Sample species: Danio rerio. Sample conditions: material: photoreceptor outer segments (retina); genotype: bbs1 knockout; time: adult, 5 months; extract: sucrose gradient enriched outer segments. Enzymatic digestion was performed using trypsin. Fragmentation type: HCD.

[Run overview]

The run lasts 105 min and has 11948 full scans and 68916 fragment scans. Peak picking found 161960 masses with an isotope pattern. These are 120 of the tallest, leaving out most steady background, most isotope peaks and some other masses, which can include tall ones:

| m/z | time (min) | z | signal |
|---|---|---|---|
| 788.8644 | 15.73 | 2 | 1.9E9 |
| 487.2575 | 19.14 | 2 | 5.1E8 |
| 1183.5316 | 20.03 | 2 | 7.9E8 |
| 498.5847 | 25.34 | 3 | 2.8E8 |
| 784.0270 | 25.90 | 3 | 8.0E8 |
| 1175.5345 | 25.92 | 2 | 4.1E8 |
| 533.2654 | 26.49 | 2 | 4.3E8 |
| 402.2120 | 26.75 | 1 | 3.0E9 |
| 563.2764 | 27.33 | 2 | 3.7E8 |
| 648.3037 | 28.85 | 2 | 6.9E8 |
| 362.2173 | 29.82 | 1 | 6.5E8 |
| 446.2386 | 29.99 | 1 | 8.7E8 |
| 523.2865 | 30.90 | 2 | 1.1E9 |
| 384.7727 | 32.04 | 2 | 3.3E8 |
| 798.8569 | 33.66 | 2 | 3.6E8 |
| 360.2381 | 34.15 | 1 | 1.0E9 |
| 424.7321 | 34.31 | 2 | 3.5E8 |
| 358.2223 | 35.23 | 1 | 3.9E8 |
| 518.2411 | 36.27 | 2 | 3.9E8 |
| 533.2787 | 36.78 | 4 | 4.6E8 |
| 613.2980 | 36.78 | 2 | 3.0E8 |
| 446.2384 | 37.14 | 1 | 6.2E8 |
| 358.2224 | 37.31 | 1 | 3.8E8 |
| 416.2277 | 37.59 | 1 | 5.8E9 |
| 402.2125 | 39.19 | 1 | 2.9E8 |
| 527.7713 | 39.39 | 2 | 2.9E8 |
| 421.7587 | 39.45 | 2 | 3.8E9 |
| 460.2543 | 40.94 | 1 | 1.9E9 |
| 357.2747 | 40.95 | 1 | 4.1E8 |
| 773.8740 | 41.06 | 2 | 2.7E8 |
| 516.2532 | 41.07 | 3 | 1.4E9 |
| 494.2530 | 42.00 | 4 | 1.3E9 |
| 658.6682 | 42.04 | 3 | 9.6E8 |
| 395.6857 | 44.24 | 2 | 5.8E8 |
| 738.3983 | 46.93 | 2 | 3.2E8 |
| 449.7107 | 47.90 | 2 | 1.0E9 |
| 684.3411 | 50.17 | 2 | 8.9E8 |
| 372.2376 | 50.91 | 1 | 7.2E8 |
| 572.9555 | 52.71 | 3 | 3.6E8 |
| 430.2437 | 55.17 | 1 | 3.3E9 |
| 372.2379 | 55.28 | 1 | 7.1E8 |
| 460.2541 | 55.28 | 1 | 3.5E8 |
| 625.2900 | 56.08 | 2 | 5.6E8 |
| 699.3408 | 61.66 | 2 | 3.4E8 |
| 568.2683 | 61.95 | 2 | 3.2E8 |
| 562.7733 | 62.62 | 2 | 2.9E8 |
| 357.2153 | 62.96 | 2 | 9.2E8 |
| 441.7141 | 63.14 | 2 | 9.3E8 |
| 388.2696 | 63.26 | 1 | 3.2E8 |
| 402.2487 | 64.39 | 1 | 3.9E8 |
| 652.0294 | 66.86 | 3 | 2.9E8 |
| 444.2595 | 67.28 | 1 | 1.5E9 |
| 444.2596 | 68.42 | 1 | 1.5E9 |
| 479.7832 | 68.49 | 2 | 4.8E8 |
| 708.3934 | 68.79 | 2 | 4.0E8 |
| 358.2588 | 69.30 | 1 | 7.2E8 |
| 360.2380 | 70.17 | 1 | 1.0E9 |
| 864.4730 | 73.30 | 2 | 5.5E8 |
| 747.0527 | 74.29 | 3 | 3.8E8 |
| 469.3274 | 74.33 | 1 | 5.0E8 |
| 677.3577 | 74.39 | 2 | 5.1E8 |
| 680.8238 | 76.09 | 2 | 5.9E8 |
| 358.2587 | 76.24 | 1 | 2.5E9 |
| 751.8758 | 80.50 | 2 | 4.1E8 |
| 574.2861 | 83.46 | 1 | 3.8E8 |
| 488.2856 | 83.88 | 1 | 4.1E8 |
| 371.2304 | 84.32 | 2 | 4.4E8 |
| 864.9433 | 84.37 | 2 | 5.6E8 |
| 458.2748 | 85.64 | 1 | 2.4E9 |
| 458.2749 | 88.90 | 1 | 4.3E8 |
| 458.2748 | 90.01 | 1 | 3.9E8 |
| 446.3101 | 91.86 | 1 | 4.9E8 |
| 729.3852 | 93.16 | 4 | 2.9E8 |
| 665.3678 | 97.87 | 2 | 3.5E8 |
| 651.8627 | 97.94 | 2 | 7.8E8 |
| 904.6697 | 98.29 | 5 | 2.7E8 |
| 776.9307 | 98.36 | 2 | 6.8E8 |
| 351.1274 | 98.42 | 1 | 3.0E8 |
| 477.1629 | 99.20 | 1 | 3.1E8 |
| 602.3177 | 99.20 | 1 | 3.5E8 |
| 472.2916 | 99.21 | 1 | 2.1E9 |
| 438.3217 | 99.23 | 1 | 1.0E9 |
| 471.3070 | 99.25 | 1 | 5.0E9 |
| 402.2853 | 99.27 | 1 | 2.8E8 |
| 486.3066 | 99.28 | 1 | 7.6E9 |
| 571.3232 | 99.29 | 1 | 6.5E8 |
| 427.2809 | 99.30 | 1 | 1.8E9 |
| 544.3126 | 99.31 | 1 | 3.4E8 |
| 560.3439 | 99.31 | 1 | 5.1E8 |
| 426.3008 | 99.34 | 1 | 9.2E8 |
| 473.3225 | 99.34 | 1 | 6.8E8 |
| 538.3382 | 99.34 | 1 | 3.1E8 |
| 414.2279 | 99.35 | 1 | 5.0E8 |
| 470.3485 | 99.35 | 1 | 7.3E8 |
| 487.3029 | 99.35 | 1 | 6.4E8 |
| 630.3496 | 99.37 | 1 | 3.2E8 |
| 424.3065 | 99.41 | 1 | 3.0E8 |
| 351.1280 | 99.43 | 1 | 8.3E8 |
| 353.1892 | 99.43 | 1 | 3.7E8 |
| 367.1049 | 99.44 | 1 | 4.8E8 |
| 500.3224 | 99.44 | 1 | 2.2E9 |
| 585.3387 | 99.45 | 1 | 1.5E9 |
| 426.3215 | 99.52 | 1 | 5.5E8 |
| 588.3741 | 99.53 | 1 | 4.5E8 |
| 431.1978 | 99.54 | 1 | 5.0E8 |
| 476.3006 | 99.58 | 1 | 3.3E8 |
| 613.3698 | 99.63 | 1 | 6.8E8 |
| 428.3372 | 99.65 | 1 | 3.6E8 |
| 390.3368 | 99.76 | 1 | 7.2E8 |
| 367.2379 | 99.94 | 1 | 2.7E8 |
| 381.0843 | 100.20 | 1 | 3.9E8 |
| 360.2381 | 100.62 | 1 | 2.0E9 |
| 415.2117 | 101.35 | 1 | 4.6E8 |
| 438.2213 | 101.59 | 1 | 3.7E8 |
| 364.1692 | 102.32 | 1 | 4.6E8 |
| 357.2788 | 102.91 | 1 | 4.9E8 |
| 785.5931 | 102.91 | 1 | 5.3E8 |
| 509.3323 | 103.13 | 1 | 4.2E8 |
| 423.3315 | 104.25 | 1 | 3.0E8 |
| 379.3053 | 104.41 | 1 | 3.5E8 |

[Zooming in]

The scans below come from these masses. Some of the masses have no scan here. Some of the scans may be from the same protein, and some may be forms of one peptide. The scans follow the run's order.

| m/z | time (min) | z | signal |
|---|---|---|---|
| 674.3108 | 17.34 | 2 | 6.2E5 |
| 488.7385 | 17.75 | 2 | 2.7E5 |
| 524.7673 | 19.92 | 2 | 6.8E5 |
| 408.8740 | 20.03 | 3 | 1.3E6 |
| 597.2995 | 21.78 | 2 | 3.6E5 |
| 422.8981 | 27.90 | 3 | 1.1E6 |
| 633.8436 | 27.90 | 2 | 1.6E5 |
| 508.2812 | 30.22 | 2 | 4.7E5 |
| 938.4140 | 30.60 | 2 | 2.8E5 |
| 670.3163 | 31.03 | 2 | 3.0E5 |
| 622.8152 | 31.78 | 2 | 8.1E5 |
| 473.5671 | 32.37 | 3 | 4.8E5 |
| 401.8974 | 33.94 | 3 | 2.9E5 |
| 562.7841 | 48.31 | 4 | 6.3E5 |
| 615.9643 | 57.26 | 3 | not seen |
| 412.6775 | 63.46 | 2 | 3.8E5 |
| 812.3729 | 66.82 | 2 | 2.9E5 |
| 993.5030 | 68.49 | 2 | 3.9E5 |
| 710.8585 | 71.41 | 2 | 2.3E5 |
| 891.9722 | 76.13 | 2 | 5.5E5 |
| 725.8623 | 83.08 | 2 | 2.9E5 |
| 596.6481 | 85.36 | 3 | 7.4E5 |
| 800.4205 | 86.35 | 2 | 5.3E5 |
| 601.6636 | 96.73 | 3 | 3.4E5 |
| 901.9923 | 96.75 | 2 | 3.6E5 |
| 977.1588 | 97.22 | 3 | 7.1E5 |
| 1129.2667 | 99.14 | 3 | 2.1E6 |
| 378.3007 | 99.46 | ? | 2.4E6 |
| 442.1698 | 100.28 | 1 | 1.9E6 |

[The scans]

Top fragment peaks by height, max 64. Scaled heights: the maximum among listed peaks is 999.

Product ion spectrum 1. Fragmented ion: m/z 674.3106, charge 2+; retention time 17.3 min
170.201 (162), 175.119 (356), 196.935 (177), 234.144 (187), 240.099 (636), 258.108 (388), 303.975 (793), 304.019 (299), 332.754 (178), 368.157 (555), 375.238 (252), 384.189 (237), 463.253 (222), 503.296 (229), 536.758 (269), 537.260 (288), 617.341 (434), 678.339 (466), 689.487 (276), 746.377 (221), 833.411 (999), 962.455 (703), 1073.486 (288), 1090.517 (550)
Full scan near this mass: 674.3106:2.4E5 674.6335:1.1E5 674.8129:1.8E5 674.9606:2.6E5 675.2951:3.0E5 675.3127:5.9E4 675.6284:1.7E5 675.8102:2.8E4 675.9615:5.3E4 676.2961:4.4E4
Assignments:
175.119	y1
375.238	y3
503.296	y4
617.341	y5
746.377	y6
833.411	y7
962.455	y8
1090.517	y9
258.108	b2
1073.486	y9-NH3
536.758	y9-H2O++
240.099	b2-H2O
368.157	b3-H2O
537.260	y9-H2O++ 13C
Proposed sequence: EQQESENQSLR [secure, 99%]

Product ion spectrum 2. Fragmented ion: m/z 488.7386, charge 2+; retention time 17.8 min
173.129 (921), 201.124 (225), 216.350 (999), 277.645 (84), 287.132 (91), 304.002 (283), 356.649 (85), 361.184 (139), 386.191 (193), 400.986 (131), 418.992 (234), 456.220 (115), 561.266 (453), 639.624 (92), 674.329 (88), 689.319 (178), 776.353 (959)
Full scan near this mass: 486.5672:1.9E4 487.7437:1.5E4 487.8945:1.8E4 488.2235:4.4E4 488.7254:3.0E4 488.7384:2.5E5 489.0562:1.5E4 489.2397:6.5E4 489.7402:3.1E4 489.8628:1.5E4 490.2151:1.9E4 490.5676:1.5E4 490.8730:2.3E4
Assignments:
361.184	y3
561.266	y5
689.319	y6
776.353	y7
201.124	b2
287.132	y2-NH3
173.129	a2
Proposed sequence: SLSQAEGER [secure, 99%]

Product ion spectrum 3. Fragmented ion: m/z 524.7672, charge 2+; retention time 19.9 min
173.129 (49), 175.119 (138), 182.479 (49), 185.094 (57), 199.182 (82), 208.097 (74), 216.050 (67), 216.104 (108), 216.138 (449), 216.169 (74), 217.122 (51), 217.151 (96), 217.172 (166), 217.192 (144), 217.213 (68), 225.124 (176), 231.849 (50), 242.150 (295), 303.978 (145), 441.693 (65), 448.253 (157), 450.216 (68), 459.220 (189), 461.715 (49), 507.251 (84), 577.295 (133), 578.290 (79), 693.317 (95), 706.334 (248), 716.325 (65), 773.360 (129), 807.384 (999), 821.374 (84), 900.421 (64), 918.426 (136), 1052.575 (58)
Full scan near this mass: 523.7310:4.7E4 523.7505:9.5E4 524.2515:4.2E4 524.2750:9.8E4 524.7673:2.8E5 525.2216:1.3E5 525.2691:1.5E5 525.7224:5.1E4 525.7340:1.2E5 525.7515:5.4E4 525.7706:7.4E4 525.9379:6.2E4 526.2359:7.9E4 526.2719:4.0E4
Assignments:
175.119	y1
448.253	y4
577.295	y5
706.334	y6
807.384	y7
242.150	b2
459.220	y8-H2O++
225.124	b2-NH3
Proposed sequence: LQTEESSVR [secure, 98%]

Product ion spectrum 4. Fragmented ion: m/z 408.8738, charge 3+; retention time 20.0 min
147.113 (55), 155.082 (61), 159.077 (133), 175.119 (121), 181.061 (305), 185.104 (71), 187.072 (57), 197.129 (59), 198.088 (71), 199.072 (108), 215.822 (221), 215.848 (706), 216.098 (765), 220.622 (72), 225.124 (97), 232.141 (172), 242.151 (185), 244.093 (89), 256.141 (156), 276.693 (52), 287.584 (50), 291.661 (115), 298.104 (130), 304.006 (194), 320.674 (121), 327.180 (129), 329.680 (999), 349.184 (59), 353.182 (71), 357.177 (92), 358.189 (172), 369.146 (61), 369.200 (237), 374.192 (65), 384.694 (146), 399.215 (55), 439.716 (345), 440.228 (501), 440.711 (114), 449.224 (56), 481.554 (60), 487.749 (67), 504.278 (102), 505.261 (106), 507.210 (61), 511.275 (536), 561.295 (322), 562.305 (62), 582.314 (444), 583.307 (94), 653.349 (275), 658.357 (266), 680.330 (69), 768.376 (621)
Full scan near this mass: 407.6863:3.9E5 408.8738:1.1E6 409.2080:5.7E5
Assignments:
175.119	y1
232.141	y2
369.200	y3
185.104	y3++
220.622	y4++
511.275	y5
256.141	y5++
582.314	y6
291.661	y6++
653.349	y7
327.180	y7++
768.376	y8
384.694	y8++
505.261	y10++
216.098	b2
439.716	y9-H2O++
198.088	b2-H2O
199.072	b2-NH3
159.077	DA-CO internal
187.072	DA internal
242.151	QL internal
244.093	QD internal
357.177	LQD internal
Proposed sequence: SQLQDAAAAHGR [secure, 99%]

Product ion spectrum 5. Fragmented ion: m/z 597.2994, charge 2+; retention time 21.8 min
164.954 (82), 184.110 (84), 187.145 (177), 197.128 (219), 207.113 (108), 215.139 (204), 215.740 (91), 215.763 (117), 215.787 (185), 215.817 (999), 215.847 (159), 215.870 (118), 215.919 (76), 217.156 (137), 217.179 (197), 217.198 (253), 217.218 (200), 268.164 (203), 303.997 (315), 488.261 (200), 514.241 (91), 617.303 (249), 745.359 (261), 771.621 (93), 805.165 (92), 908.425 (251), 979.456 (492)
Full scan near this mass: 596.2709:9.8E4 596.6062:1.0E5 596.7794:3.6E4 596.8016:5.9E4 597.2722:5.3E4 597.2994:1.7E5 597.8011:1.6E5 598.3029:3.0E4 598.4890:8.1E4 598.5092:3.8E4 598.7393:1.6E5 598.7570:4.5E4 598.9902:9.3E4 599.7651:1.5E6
Assignments:
488.261	y4
617.303	y5
745.359	y6
908.425	y7
979.456	y8
215.139	b2
197.128	b2-H2O
268.164	b3-H2O
187.145	a2
Proposed sequence: LTAYQEGQQR [secure, 99%]

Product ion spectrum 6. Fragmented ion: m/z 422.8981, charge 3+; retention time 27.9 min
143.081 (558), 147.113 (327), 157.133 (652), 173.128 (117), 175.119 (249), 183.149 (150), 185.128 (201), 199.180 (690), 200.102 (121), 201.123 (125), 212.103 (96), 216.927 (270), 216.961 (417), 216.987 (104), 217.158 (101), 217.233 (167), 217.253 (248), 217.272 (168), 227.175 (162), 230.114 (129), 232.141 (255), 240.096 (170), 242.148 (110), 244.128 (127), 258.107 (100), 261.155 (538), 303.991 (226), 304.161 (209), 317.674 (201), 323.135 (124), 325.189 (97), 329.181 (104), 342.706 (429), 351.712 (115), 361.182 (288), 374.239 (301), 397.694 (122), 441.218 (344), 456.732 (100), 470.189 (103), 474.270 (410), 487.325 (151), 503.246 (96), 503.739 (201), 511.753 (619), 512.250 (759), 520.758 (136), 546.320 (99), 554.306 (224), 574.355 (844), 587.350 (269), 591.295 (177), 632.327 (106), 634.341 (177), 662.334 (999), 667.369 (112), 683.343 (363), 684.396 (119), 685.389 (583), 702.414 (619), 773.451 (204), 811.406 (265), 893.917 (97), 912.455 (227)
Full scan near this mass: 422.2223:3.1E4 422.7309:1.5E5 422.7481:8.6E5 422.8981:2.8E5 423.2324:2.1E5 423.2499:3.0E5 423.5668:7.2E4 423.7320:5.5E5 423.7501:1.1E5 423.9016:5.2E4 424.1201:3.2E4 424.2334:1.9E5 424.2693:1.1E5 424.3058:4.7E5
Assignments:
175.119	y1
304.161	y2
441.218	y3
554.306	y4
683.343	y5
811.406	y6
912.455	y7
456.732	y7++
520.758	y8++
227.175	b2
397.694	y6-NH3++
511.753	y8-H2O++
512.250	y8-NH3++
199.180	a2
Proposed sequence: IIQTQELHER [secure, 99%]

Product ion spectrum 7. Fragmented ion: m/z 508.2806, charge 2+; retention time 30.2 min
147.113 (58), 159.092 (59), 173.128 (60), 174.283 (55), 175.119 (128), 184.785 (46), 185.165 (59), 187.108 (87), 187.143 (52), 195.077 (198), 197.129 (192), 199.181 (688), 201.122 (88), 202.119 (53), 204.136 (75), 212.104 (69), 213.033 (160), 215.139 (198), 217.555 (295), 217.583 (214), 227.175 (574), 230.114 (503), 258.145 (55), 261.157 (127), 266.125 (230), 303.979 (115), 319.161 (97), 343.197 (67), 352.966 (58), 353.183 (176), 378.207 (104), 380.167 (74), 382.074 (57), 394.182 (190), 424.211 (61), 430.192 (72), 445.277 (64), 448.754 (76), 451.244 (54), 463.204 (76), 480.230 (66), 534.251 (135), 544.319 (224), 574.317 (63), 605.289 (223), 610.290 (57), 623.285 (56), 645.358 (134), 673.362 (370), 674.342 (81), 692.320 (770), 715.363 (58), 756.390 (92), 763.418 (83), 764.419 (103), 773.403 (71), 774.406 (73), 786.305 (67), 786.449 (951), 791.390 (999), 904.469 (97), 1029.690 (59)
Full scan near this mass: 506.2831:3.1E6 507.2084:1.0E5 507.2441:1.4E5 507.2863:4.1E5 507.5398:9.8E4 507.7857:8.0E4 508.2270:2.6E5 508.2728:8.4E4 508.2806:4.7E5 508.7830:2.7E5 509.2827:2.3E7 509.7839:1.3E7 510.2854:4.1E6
Assignments:
175.119	y1
544.319	y4
673.362	y5
786.449	y6
230.114	b2
343.197	b3
448.754	y7-H2O++
212.104	b2-H2O
202.119	a2
Proposed sequence: TQLEQQLR [uncertain, 60%]

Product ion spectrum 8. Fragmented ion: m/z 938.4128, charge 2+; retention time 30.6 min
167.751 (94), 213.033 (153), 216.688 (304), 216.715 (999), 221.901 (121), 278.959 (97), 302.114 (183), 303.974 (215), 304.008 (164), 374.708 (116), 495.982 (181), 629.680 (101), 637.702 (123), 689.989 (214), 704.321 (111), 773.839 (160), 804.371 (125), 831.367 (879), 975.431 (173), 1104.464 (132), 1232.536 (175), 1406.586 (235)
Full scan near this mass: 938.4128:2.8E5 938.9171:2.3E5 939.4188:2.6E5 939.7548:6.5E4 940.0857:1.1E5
Assignments:
704.321	y6
975.431	y9
1104.464	y10
1232.536	y12
1406.586	y14
831.367	y17++
773.839	y16-H2O++
Proposed sequence: VDPSASSGAEGDVSSEREP [probable, 90%]

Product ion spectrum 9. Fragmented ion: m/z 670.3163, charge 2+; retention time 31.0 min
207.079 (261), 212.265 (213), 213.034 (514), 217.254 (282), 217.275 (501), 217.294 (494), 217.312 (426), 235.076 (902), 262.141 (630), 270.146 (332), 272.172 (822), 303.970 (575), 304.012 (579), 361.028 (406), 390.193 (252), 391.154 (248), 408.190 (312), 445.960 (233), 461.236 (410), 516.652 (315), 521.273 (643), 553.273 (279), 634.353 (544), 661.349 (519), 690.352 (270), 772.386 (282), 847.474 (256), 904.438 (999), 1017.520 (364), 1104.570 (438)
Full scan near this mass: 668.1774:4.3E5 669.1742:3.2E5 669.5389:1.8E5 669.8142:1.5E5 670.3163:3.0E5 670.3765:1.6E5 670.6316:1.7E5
Assignments:
262.141	y2
390.193	y3
461.236	y4
661.349	y6
904.438	y8
1017.520	y9
1104.570	y10
235.076	b2
772.386	y7-H2O
207.079	a2
Proposed sequence: M[Oxidation]SSINESLAQDK as its M+1 isotope [secure, 99%]

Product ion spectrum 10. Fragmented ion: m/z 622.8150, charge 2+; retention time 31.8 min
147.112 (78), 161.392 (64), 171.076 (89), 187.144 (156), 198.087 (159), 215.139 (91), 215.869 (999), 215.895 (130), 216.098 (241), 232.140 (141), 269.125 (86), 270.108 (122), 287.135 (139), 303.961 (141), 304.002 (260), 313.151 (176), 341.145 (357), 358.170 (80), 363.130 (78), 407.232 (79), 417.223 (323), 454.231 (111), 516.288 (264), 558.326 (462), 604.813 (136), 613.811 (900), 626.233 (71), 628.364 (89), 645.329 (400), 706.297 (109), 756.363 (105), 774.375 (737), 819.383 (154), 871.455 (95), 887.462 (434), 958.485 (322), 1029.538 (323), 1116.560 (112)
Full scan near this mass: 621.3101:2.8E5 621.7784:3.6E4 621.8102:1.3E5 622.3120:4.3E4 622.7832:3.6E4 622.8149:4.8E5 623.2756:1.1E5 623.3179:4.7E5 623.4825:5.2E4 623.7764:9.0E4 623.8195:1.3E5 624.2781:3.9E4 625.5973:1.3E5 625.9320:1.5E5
Assignments:
232.140	y2
417.223	y4
516.288	y5
645.329	y6
774.375	y7
887.462	y8
958.485	y9
1029.538	y10
1116.560	y11
216.098	b2
287.135	b3
358.170	b4
756.363	y7-H2O
198.087	b2-H2O
269.125	b3-H2O
270.108	b3-NH3
341.145	b4-NH3
454.231	b5-NH3
613.811	p-H2O++
Proposed sequence: QSAALEEVGQGR [secure, 99%]

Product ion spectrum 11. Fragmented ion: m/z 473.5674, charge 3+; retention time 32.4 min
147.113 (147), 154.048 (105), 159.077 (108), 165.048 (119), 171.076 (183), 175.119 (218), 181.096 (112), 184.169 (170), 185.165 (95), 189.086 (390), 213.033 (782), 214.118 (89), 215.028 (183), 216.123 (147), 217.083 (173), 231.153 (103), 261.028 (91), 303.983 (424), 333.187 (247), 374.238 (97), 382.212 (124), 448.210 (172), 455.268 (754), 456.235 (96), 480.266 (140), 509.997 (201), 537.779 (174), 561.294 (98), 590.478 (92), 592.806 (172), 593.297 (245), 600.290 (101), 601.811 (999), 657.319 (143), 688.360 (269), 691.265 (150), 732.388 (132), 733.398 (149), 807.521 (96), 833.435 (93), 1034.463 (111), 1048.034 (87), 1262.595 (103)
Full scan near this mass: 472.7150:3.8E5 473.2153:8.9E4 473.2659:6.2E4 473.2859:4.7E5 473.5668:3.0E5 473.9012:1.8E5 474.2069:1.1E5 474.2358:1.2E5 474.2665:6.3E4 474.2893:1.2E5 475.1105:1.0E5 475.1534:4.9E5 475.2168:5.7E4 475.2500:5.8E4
Assignments:
175.119	y1
333.187	y3
448.210	y4
561.294	y5
480.266	y8++
537.779	y9++
601.811	y10++
217.083	b2
592.806	y10-H2O++
593.297	y10-NH3++
657.319	y11-H2O++
189.086	a2
Proposed sequence: SEQDRLELDSAR [secure, 99%]

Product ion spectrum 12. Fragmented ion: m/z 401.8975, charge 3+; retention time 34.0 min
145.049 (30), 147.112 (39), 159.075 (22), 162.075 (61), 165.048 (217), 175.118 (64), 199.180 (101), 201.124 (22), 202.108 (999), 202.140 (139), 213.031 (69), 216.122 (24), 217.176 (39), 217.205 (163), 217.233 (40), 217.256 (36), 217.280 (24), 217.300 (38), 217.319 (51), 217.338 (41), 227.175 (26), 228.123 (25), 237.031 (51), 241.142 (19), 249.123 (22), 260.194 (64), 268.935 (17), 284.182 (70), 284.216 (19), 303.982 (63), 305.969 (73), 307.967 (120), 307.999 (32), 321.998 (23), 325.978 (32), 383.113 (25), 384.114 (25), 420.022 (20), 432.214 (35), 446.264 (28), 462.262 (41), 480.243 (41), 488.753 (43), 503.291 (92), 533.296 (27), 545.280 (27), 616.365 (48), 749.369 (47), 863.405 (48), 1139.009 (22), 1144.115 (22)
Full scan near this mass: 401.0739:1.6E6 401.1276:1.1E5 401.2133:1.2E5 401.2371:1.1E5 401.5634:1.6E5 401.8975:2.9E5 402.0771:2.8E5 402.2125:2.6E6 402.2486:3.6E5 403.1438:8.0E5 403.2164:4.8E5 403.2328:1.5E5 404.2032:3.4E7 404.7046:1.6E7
Assignments:
147.112	y1
533.296	y4
749.369	y6
863.405	y7
432.214	y7++
488.753	y8++
227.175	b2
480.243	y8-NH3++
199.180	a2
Proposed sequence: LLLNTDTERK as its M+1 isotope [favoured, 75%]

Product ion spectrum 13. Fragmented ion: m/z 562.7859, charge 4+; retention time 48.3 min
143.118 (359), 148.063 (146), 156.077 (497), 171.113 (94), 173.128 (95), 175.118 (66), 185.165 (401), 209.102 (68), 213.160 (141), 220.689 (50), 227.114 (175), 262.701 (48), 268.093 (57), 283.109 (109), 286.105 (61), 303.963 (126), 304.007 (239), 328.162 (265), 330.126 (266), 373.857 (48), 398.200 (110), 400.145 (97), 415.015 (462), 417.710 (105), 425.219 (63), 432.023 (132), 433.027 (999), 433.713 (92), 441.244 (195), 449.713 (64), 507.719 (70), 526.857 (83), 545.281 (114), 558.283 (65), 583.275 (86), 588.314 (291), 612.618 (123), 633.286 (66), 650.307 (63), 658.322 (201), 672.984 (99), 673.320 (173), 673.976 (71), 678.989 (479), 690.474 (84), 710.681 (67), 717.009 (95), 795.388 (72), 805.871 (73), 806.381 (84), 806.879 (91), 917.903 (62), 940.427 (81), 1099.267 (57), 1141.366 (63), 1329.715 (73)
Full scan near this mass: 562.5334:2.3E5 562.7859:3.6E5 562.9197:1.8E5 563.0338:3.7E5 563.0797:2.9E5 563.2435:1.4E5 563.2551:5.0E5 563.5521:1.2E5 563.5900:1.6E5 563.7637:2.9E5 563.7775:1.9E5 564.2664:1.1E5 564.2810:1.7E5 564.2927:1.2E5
Assignments:
175.118	y1
658.322	y6
795.388	y7
398.200	y7++
433.713	y8++
805.871	y15++
583.275	y16+++
678.989	y19+++
213.160	b2
633.286	y12-NH3++
185.165	a2
558.283	p-NH3++++
Proposed sequence: VLSLSHSLQEATDAHSATHSR as its M+1 isotope [favoured, 80%]

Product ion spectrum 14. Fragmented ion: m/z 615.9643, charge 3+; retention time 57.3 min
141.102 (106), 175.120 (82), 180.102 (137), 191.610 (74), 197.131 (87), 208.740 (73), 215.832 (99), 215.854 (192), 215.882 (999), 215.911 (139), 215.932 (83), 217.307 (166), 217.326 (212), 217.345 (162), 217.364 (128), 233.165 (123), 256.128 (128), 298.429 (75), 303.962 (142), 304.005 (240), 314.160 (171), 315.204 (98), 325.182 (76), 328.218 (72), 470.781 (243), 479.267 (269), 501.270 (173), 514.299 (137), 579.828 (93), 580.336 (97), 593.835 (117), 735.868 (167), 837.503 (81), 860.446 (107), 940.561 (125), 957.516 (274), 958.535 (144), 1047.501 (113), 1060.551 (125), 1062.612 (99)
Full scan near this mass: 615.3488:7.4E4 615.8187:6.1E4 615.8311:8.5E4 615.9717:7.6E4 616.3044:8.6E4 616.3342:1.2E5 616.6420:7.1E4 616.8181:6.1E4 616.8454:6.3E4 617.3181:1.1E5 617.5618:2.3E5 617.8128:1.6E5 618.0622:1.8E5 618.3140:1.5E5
Assignments: no assignments
Proposed sequence: no confident match

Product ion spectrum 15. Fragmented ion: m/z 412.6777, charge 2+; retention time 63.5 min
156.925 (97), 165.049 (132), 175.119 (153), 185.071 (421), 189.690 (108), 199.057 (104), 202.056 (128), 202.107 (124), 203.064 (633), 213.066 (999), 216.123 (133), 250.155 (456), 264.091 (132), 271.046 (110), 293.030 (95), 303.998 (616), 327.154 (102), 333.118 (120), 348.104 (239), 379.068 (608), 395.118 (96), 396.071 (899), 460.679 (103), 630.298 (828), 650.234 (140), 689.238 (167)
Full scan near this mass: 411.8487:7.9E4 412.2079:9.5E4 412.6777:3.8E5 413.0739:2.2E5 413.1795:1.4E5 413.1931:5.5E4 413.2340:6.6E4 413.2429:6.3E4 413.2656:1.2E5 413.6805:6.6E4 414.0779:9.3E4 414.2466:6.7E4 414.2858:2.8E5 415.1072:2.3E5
Assignments: no assignments
Proposed sequence: no peptide assigned

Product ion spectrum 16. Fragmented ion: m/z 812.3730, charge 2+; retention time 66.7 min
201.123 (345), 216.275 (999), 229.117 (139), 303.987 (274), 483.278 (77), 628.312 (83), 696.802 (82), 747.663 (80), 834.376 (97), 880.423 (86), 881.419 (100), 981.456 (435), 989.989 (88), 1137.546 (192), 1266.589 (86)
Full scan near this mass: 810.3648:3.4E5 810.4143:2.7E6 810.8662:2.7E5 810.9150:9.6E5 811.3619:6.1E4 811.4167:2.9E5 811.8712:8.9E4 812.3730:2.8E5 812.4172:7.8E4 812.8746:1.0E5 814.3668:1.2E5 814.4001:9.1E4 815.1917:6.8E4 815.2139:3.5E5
Assignments:
981.456	y8
1137.546	y10
1266.589	y11
229.117	b2
201.123	a2
Proposed sequence: DIEEGVFSEDNLEK [probable, 90%]

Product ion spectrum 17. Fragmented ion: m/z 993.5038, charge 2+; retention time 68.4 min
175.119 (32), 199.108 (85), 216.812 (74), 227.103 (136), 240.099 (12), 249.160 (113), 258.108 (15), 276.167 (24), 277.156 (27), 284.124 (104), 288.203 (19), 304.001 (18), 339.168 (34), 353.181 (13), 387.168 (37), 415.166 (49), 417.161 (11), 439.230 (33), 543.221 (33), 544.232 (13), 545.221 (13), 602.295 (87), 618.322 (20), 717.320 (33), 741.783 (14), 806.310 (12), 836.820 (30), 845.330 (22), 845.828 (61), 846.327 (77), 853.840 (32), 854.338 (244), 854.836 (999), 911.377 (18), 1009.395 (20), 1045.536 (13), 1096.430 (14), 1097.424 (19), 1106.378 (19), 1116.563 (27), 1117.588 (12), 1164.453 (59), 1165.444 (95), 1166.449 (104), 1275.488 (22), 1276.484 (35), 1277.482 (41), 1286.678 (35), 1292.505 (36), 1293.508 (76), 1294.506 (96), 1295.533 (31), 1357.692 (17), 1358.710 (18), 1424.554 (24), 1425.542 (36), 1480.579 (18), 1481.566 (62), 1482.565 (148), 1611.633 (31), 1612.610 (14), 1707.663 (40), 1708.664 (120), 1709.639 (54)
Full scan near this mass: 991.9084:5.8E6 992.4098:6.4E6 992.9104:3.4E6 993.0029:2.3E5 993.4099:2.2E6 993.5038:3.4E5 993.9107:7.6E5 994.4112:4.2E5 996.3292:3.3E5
Assignments:
175.119	y1
288.203	y2
618.322	y5
1045.536	y9
1116.563	y10
1286.678	y12
1357.692	y13
258.108	b2
240.099	b2-H2O
353.181	b3-H2O
Proposed sequence: EQLEQAGLANEALSQDIR as its M+1 isotope [probable, 85%]

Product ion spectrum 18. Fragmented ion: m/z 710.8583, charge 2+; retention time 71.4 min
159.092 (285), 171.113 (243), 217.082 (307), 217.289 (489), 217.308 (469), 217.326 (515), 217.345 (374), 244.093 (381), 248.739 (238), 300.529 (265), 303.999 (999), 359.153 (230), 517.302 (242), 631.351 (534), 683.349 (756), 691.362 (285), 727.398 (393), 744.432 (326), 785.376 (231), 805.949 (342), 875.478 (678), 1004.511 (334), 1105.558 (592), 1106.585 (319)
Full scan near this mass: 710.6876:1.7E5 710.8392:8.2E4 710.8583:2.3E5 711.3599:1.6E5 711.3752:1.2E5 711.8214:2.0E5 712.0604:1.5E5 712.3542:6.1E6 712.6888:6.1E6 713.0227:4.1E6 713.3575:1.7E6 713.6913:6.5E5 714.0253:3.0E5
Assignments:
517.302	y4
631.351	y5
744.432	y6
875.478	y7
1004.511	y8
1105.558	y9
217.082	b2
727.398	y6-NH3
Proposed sequence: DTVTEMINLQTR [secure, 99%]

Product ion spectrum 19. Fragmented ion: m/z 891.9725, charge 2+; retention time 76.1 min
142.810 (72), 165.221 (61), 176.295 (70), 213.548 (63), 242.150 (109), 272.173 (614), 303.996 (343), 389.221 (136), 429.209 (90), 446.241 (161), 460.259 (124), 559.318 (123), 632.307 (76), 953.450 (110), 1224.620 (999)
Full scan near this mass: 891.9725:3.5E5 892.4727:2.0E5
Assignments:
272.173	y2
1224.620	y11
242.150	b2
389.221	b3
460.259	b4
559.318	b5
446.241	QFAV internal
Proposed sequence: IQFAVPATEPTQLDPR [probable, 90%]

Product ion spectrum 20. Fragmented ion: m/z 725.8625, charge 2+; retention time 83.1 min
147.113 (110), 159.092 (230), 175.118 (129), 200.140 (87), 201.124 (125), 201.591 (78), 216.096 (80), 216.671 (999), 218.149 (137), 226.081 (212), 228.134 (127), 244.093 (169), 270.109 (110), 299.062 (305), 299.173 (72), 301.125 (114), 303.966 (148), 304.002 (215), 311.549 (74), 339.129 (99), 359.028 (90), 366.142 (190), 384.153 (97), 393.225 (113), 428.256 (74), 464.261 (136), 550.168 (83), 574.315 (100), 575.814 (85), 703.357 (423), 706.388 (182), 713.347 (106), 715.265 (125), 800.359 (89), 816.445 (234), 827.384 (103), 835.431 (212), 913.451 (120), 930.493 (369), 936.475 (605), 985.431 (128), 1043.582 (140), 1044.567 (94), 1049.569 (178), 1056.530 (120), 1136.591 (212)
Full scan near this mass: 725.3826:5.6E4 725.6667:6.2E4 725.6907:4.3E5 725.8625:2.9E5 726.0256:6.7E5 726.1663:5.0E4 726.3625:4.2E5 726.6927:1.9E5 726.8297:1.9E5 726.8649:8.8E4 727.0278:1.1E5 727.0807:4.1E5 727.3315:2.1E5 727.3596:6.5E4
Assignments:
175.118	y1
393.225	y3
464.261	y4
706.388	y6
835.431	y7
936.475	y8
1049.569	y9
1136.591	y10
244.093	b2
226.081	b2-H2O
384.153	b4-H2O
216.096	a2
Proposed sequence: ENASLTEELAAFR [secure, 99%]

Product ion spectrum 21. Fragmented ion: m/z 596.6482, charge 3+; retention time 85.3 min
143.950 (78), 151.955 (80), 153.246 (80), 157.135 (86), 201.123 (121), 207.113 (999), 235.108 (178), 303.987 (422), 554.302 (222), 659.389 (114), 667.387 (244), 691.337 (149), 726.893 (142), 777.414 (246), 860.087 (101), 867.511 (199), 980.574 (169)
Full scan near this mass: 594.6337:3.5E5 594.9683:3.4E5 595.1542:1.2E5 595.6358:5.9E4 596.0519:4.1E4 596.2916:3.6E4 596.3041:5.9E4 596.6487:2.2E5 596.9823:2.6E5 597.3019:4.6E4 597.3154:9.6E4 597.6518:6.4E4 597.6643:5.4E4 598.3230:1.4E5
Assignments:
554.302	y4
667.387	y5
867.511	y7
980.574	y8
726.893	y13++
777.414	y14++
235.108	b2
207.113	a2
201.123	LS internal
Proposed sequence: SFTGATNELSILHELR [probable, 90%]

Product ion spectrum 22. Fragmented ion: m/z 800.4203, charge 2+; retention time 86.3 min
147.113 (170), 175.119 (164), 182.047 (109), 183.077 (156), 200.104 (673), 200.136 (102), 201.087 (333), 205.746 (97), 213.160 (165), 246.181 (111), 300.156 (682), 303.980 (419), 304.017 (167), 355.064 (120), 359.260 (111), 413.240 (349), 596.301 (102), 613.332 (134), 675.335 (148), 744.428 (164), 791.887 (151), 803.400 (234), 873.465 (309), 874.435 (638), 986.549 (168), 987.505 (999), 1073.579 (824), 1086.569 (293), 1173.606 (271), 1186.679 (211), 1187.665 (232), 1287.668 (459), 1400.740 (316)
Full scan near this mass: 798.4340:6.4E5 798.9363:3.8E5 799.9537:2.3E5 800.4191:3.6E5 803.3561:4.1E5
Assignments:
175.119	y1
675.335	y5
803.400	y6
874.435	y7
987.505	y8
1086.569	y9
1173.606	y10
1287.668	y11
1400.740	y12
200.104	b2
613.332	b6
183.077	b2-NH3
596.301	b6-NH3
213.160	VI internal
Proposed sequence: AQLNSVIAQLEEER [secure, 99%]

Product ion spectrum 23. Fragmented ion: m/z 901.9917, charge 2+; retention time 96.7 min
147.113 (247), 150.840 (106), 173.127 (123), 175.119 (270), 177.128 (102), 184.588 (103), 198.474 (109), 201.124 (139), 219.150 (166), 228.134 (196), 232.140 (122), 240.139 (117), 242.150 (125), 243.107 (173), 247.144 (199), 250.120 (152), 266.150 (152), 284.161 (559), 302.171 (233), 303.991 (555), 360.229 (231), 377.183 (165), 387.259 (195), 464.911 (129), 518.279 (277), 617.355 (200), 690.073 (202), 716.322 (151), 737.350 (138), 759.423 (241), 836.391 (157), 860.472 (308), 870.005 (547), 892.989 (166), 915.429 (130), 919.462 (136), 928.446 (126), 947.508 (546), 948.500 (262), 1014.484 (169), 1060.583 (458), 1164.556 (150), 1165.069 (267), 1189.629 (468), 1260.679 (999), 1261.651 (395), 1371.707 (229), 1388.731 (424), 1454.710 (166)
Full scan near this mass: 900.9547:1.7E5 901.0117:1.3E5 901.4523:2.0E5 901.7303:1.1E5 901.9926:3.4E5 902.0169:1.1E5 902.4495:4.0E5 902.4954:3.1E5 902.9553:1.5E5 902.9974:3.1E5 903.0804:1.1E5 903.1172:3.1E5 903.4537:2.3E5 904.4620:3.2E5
Assignments:
147.113	y1
518.279	y4
617.355	y5
759.423	y7
860.472	y8
947.508	y9
1060.583	y10
1189.629	y11
1260.679	y12
1388.731	y13
201.124	b2
302.171	b3
1371.707	y13-NH3
284.161	b3-H2O
173.127	a2
892.989	p-H2O++
242.150	LQ internal
Proposed sequence: LSTLQAELSTAAVELEK [secure, 99%]

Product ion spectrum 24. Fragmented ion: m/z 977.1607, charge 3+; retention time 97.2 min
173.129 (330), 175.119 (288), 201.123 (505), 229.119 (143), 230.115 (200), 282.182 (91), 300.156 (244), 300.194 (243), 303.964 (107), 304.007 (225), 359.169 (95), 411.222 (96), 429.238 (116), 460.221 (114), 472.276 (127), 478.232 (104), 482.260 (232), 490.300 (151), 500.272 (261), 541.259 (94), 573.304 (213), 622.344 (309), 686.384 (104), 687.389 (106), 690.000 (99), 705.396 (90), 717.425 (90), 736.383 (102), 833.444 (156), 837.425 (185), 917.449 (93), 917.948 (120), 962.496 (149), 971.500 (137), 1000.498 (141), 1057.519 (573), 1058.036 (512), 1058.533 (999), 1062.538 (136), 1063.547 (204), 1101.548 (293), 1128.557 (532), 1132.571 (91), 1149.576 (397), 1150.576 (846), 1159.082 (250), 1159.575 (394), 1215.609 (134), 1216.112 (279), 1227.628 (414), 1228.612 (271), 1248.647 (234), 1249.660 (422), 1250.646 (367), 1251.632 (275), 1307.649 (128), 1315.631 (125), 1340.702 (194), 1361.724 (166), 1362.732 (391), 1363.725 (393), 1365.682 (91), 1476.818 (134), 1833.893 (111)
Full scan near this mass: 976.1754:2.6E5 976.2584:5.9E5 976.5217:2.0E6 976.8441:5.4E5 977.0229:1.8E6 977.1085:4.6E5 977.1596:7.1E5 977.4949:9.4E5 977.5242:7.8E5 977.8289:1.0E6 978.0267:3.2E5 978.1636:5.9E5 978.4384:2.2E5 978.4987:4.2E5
Assignments:
175.119	y1
622.344	y6
736.383	y7
837.425	y8
1000.498	y9
1057.519	y10
1128.557	y11
1227.628	y12
1340.702	y13
1833.893	y18
917.449	y18++
1058.036	y21++
1101.548	y22++
1215.609	y24++
201.123	b2
300.194	b3
429.238	b4
500.272	b5
282.182	b3-H2O
411.222	b4-H2O
482.260	b5-H2O
173.129	a2
472.276	a5
971.500	p-NH3+++
229.119	VE internal
300.156	VEA internal
541.259	PALGSD internal
917.948	y18++ 13C
1058.533	y21++ 13C
1216.112	y24++ 13C
Proposed sequence: SLVEALDSPALGSDSFIVAGYTNPAAAHR [secure, 99%]
Apparently also in the isolation window: TFQTLLVSTEDNITTIR, 2+, precursor 976.52. Ions: b4 478.232, y4 490.300, y6 717.425, y9 1062.538, y10 1149.576, y11 1248.647, y12 1361.724

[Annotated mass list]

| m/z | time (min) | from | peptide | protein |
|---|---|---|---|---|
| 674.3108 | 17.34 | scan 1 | EQQESENQSLR | crocc |
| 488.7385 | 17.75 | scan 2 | SLSQAEGER | crocc |
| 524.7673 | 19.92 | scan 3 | LQTEESSVR | crocc |
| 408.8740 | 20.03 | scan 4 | SQLQDAAAAHGR | crocc |
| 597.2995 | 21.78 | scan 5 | LTAYQEGQQR | crocc |
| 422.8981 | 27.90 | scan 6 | IIQTQELHER | crocc |
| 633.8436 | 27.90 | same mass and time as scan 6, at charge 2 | IIQTQELHER | crocc |
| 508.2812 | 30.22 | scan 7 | TQLEQQLR (uncertain) | crocc, if the peptide is right |
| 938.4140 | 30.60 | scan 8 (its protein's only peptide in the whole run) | VDPSASSGAEGDVSSEREP | dtd1 (rests on one peptide) |
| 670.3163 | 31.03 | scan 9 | M[Oxidation]SSINESLAQDK as its M+1 isotope | crocc |
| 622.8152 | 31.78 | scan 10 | QSAALEEVGQGR | crocc |
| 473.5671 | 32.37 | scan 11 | SEQDRLELDSAR | crocc |
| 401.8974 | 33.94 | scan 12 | LLLNTDTERK as its M+1 isotope (uncertain) | crocc, if the peptide is right |
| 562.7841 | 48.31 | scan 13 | VLSLSHSLQEATDAHSATHSR as its M+1 isotope (uncertain) | crocc, if the peptide is right |
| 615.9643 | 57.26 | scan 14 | unlabelled | - |
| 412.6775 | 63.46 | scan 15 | unlabelled | - |
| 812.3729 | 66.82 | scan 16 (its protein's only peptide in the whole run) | DIEEGVFSEDNLEK | mrpl41 (rests on one peptide) |
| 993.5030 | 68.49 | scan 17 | EQLEQAGLANEALSQDIR as its M+1 isotope | crocc |
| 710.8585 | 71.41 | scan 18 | DTVTEMINLQTR | crocc |
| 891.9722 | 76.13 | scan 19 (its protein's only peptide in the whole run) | IQFAVPATEPTQLDPR | ppp1r1b (rests on one peptide) |
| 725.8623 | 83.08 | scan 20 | ENASLTEELAAFR | crocc |
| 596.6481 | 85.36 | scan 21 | SFTGATNELSILHELR | soul3 |
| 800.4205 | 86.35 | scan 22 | AQLNSVIAQLEEER | crocc |
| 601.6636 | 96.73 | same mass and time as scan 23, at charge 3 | LSTLQAELSTAAVELEK | crocc |
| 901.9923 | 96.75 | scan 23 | LSTLQAELSTAAVELEK | crocc |
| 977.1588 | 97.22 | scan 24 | SLVEALDSPALGSDSFIVAGYTNPAAAHR | soul3 |
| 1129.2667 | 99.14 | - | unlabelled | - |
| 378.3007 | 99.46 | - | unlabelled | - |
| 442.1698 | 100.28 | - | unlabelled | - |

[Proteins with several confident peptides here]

- Scans 1, 2, 3, 4, 5, 6, 9, 10, 11, 17, 18, 20, 22 and 23: 14 peptides of Rootletin isoform X1 (crocc, A0AC58IFC5). These scans cover residues 150-159, 237-254, 370-381, 499-508, 708-733, 757-768, 827-838, 858-870, 895-905, 1045-1061, 1089-1100, 1742-1750 and 1877-1885 of its 2011 residues. Scans 7, 12 and 13 may belong here too.
- Scans 21 and 24: 2 peptides of Heme-binding protein soul3 (soul3, A0A8M1NAK1). These scans cover residues 210-254 of its 264 residues.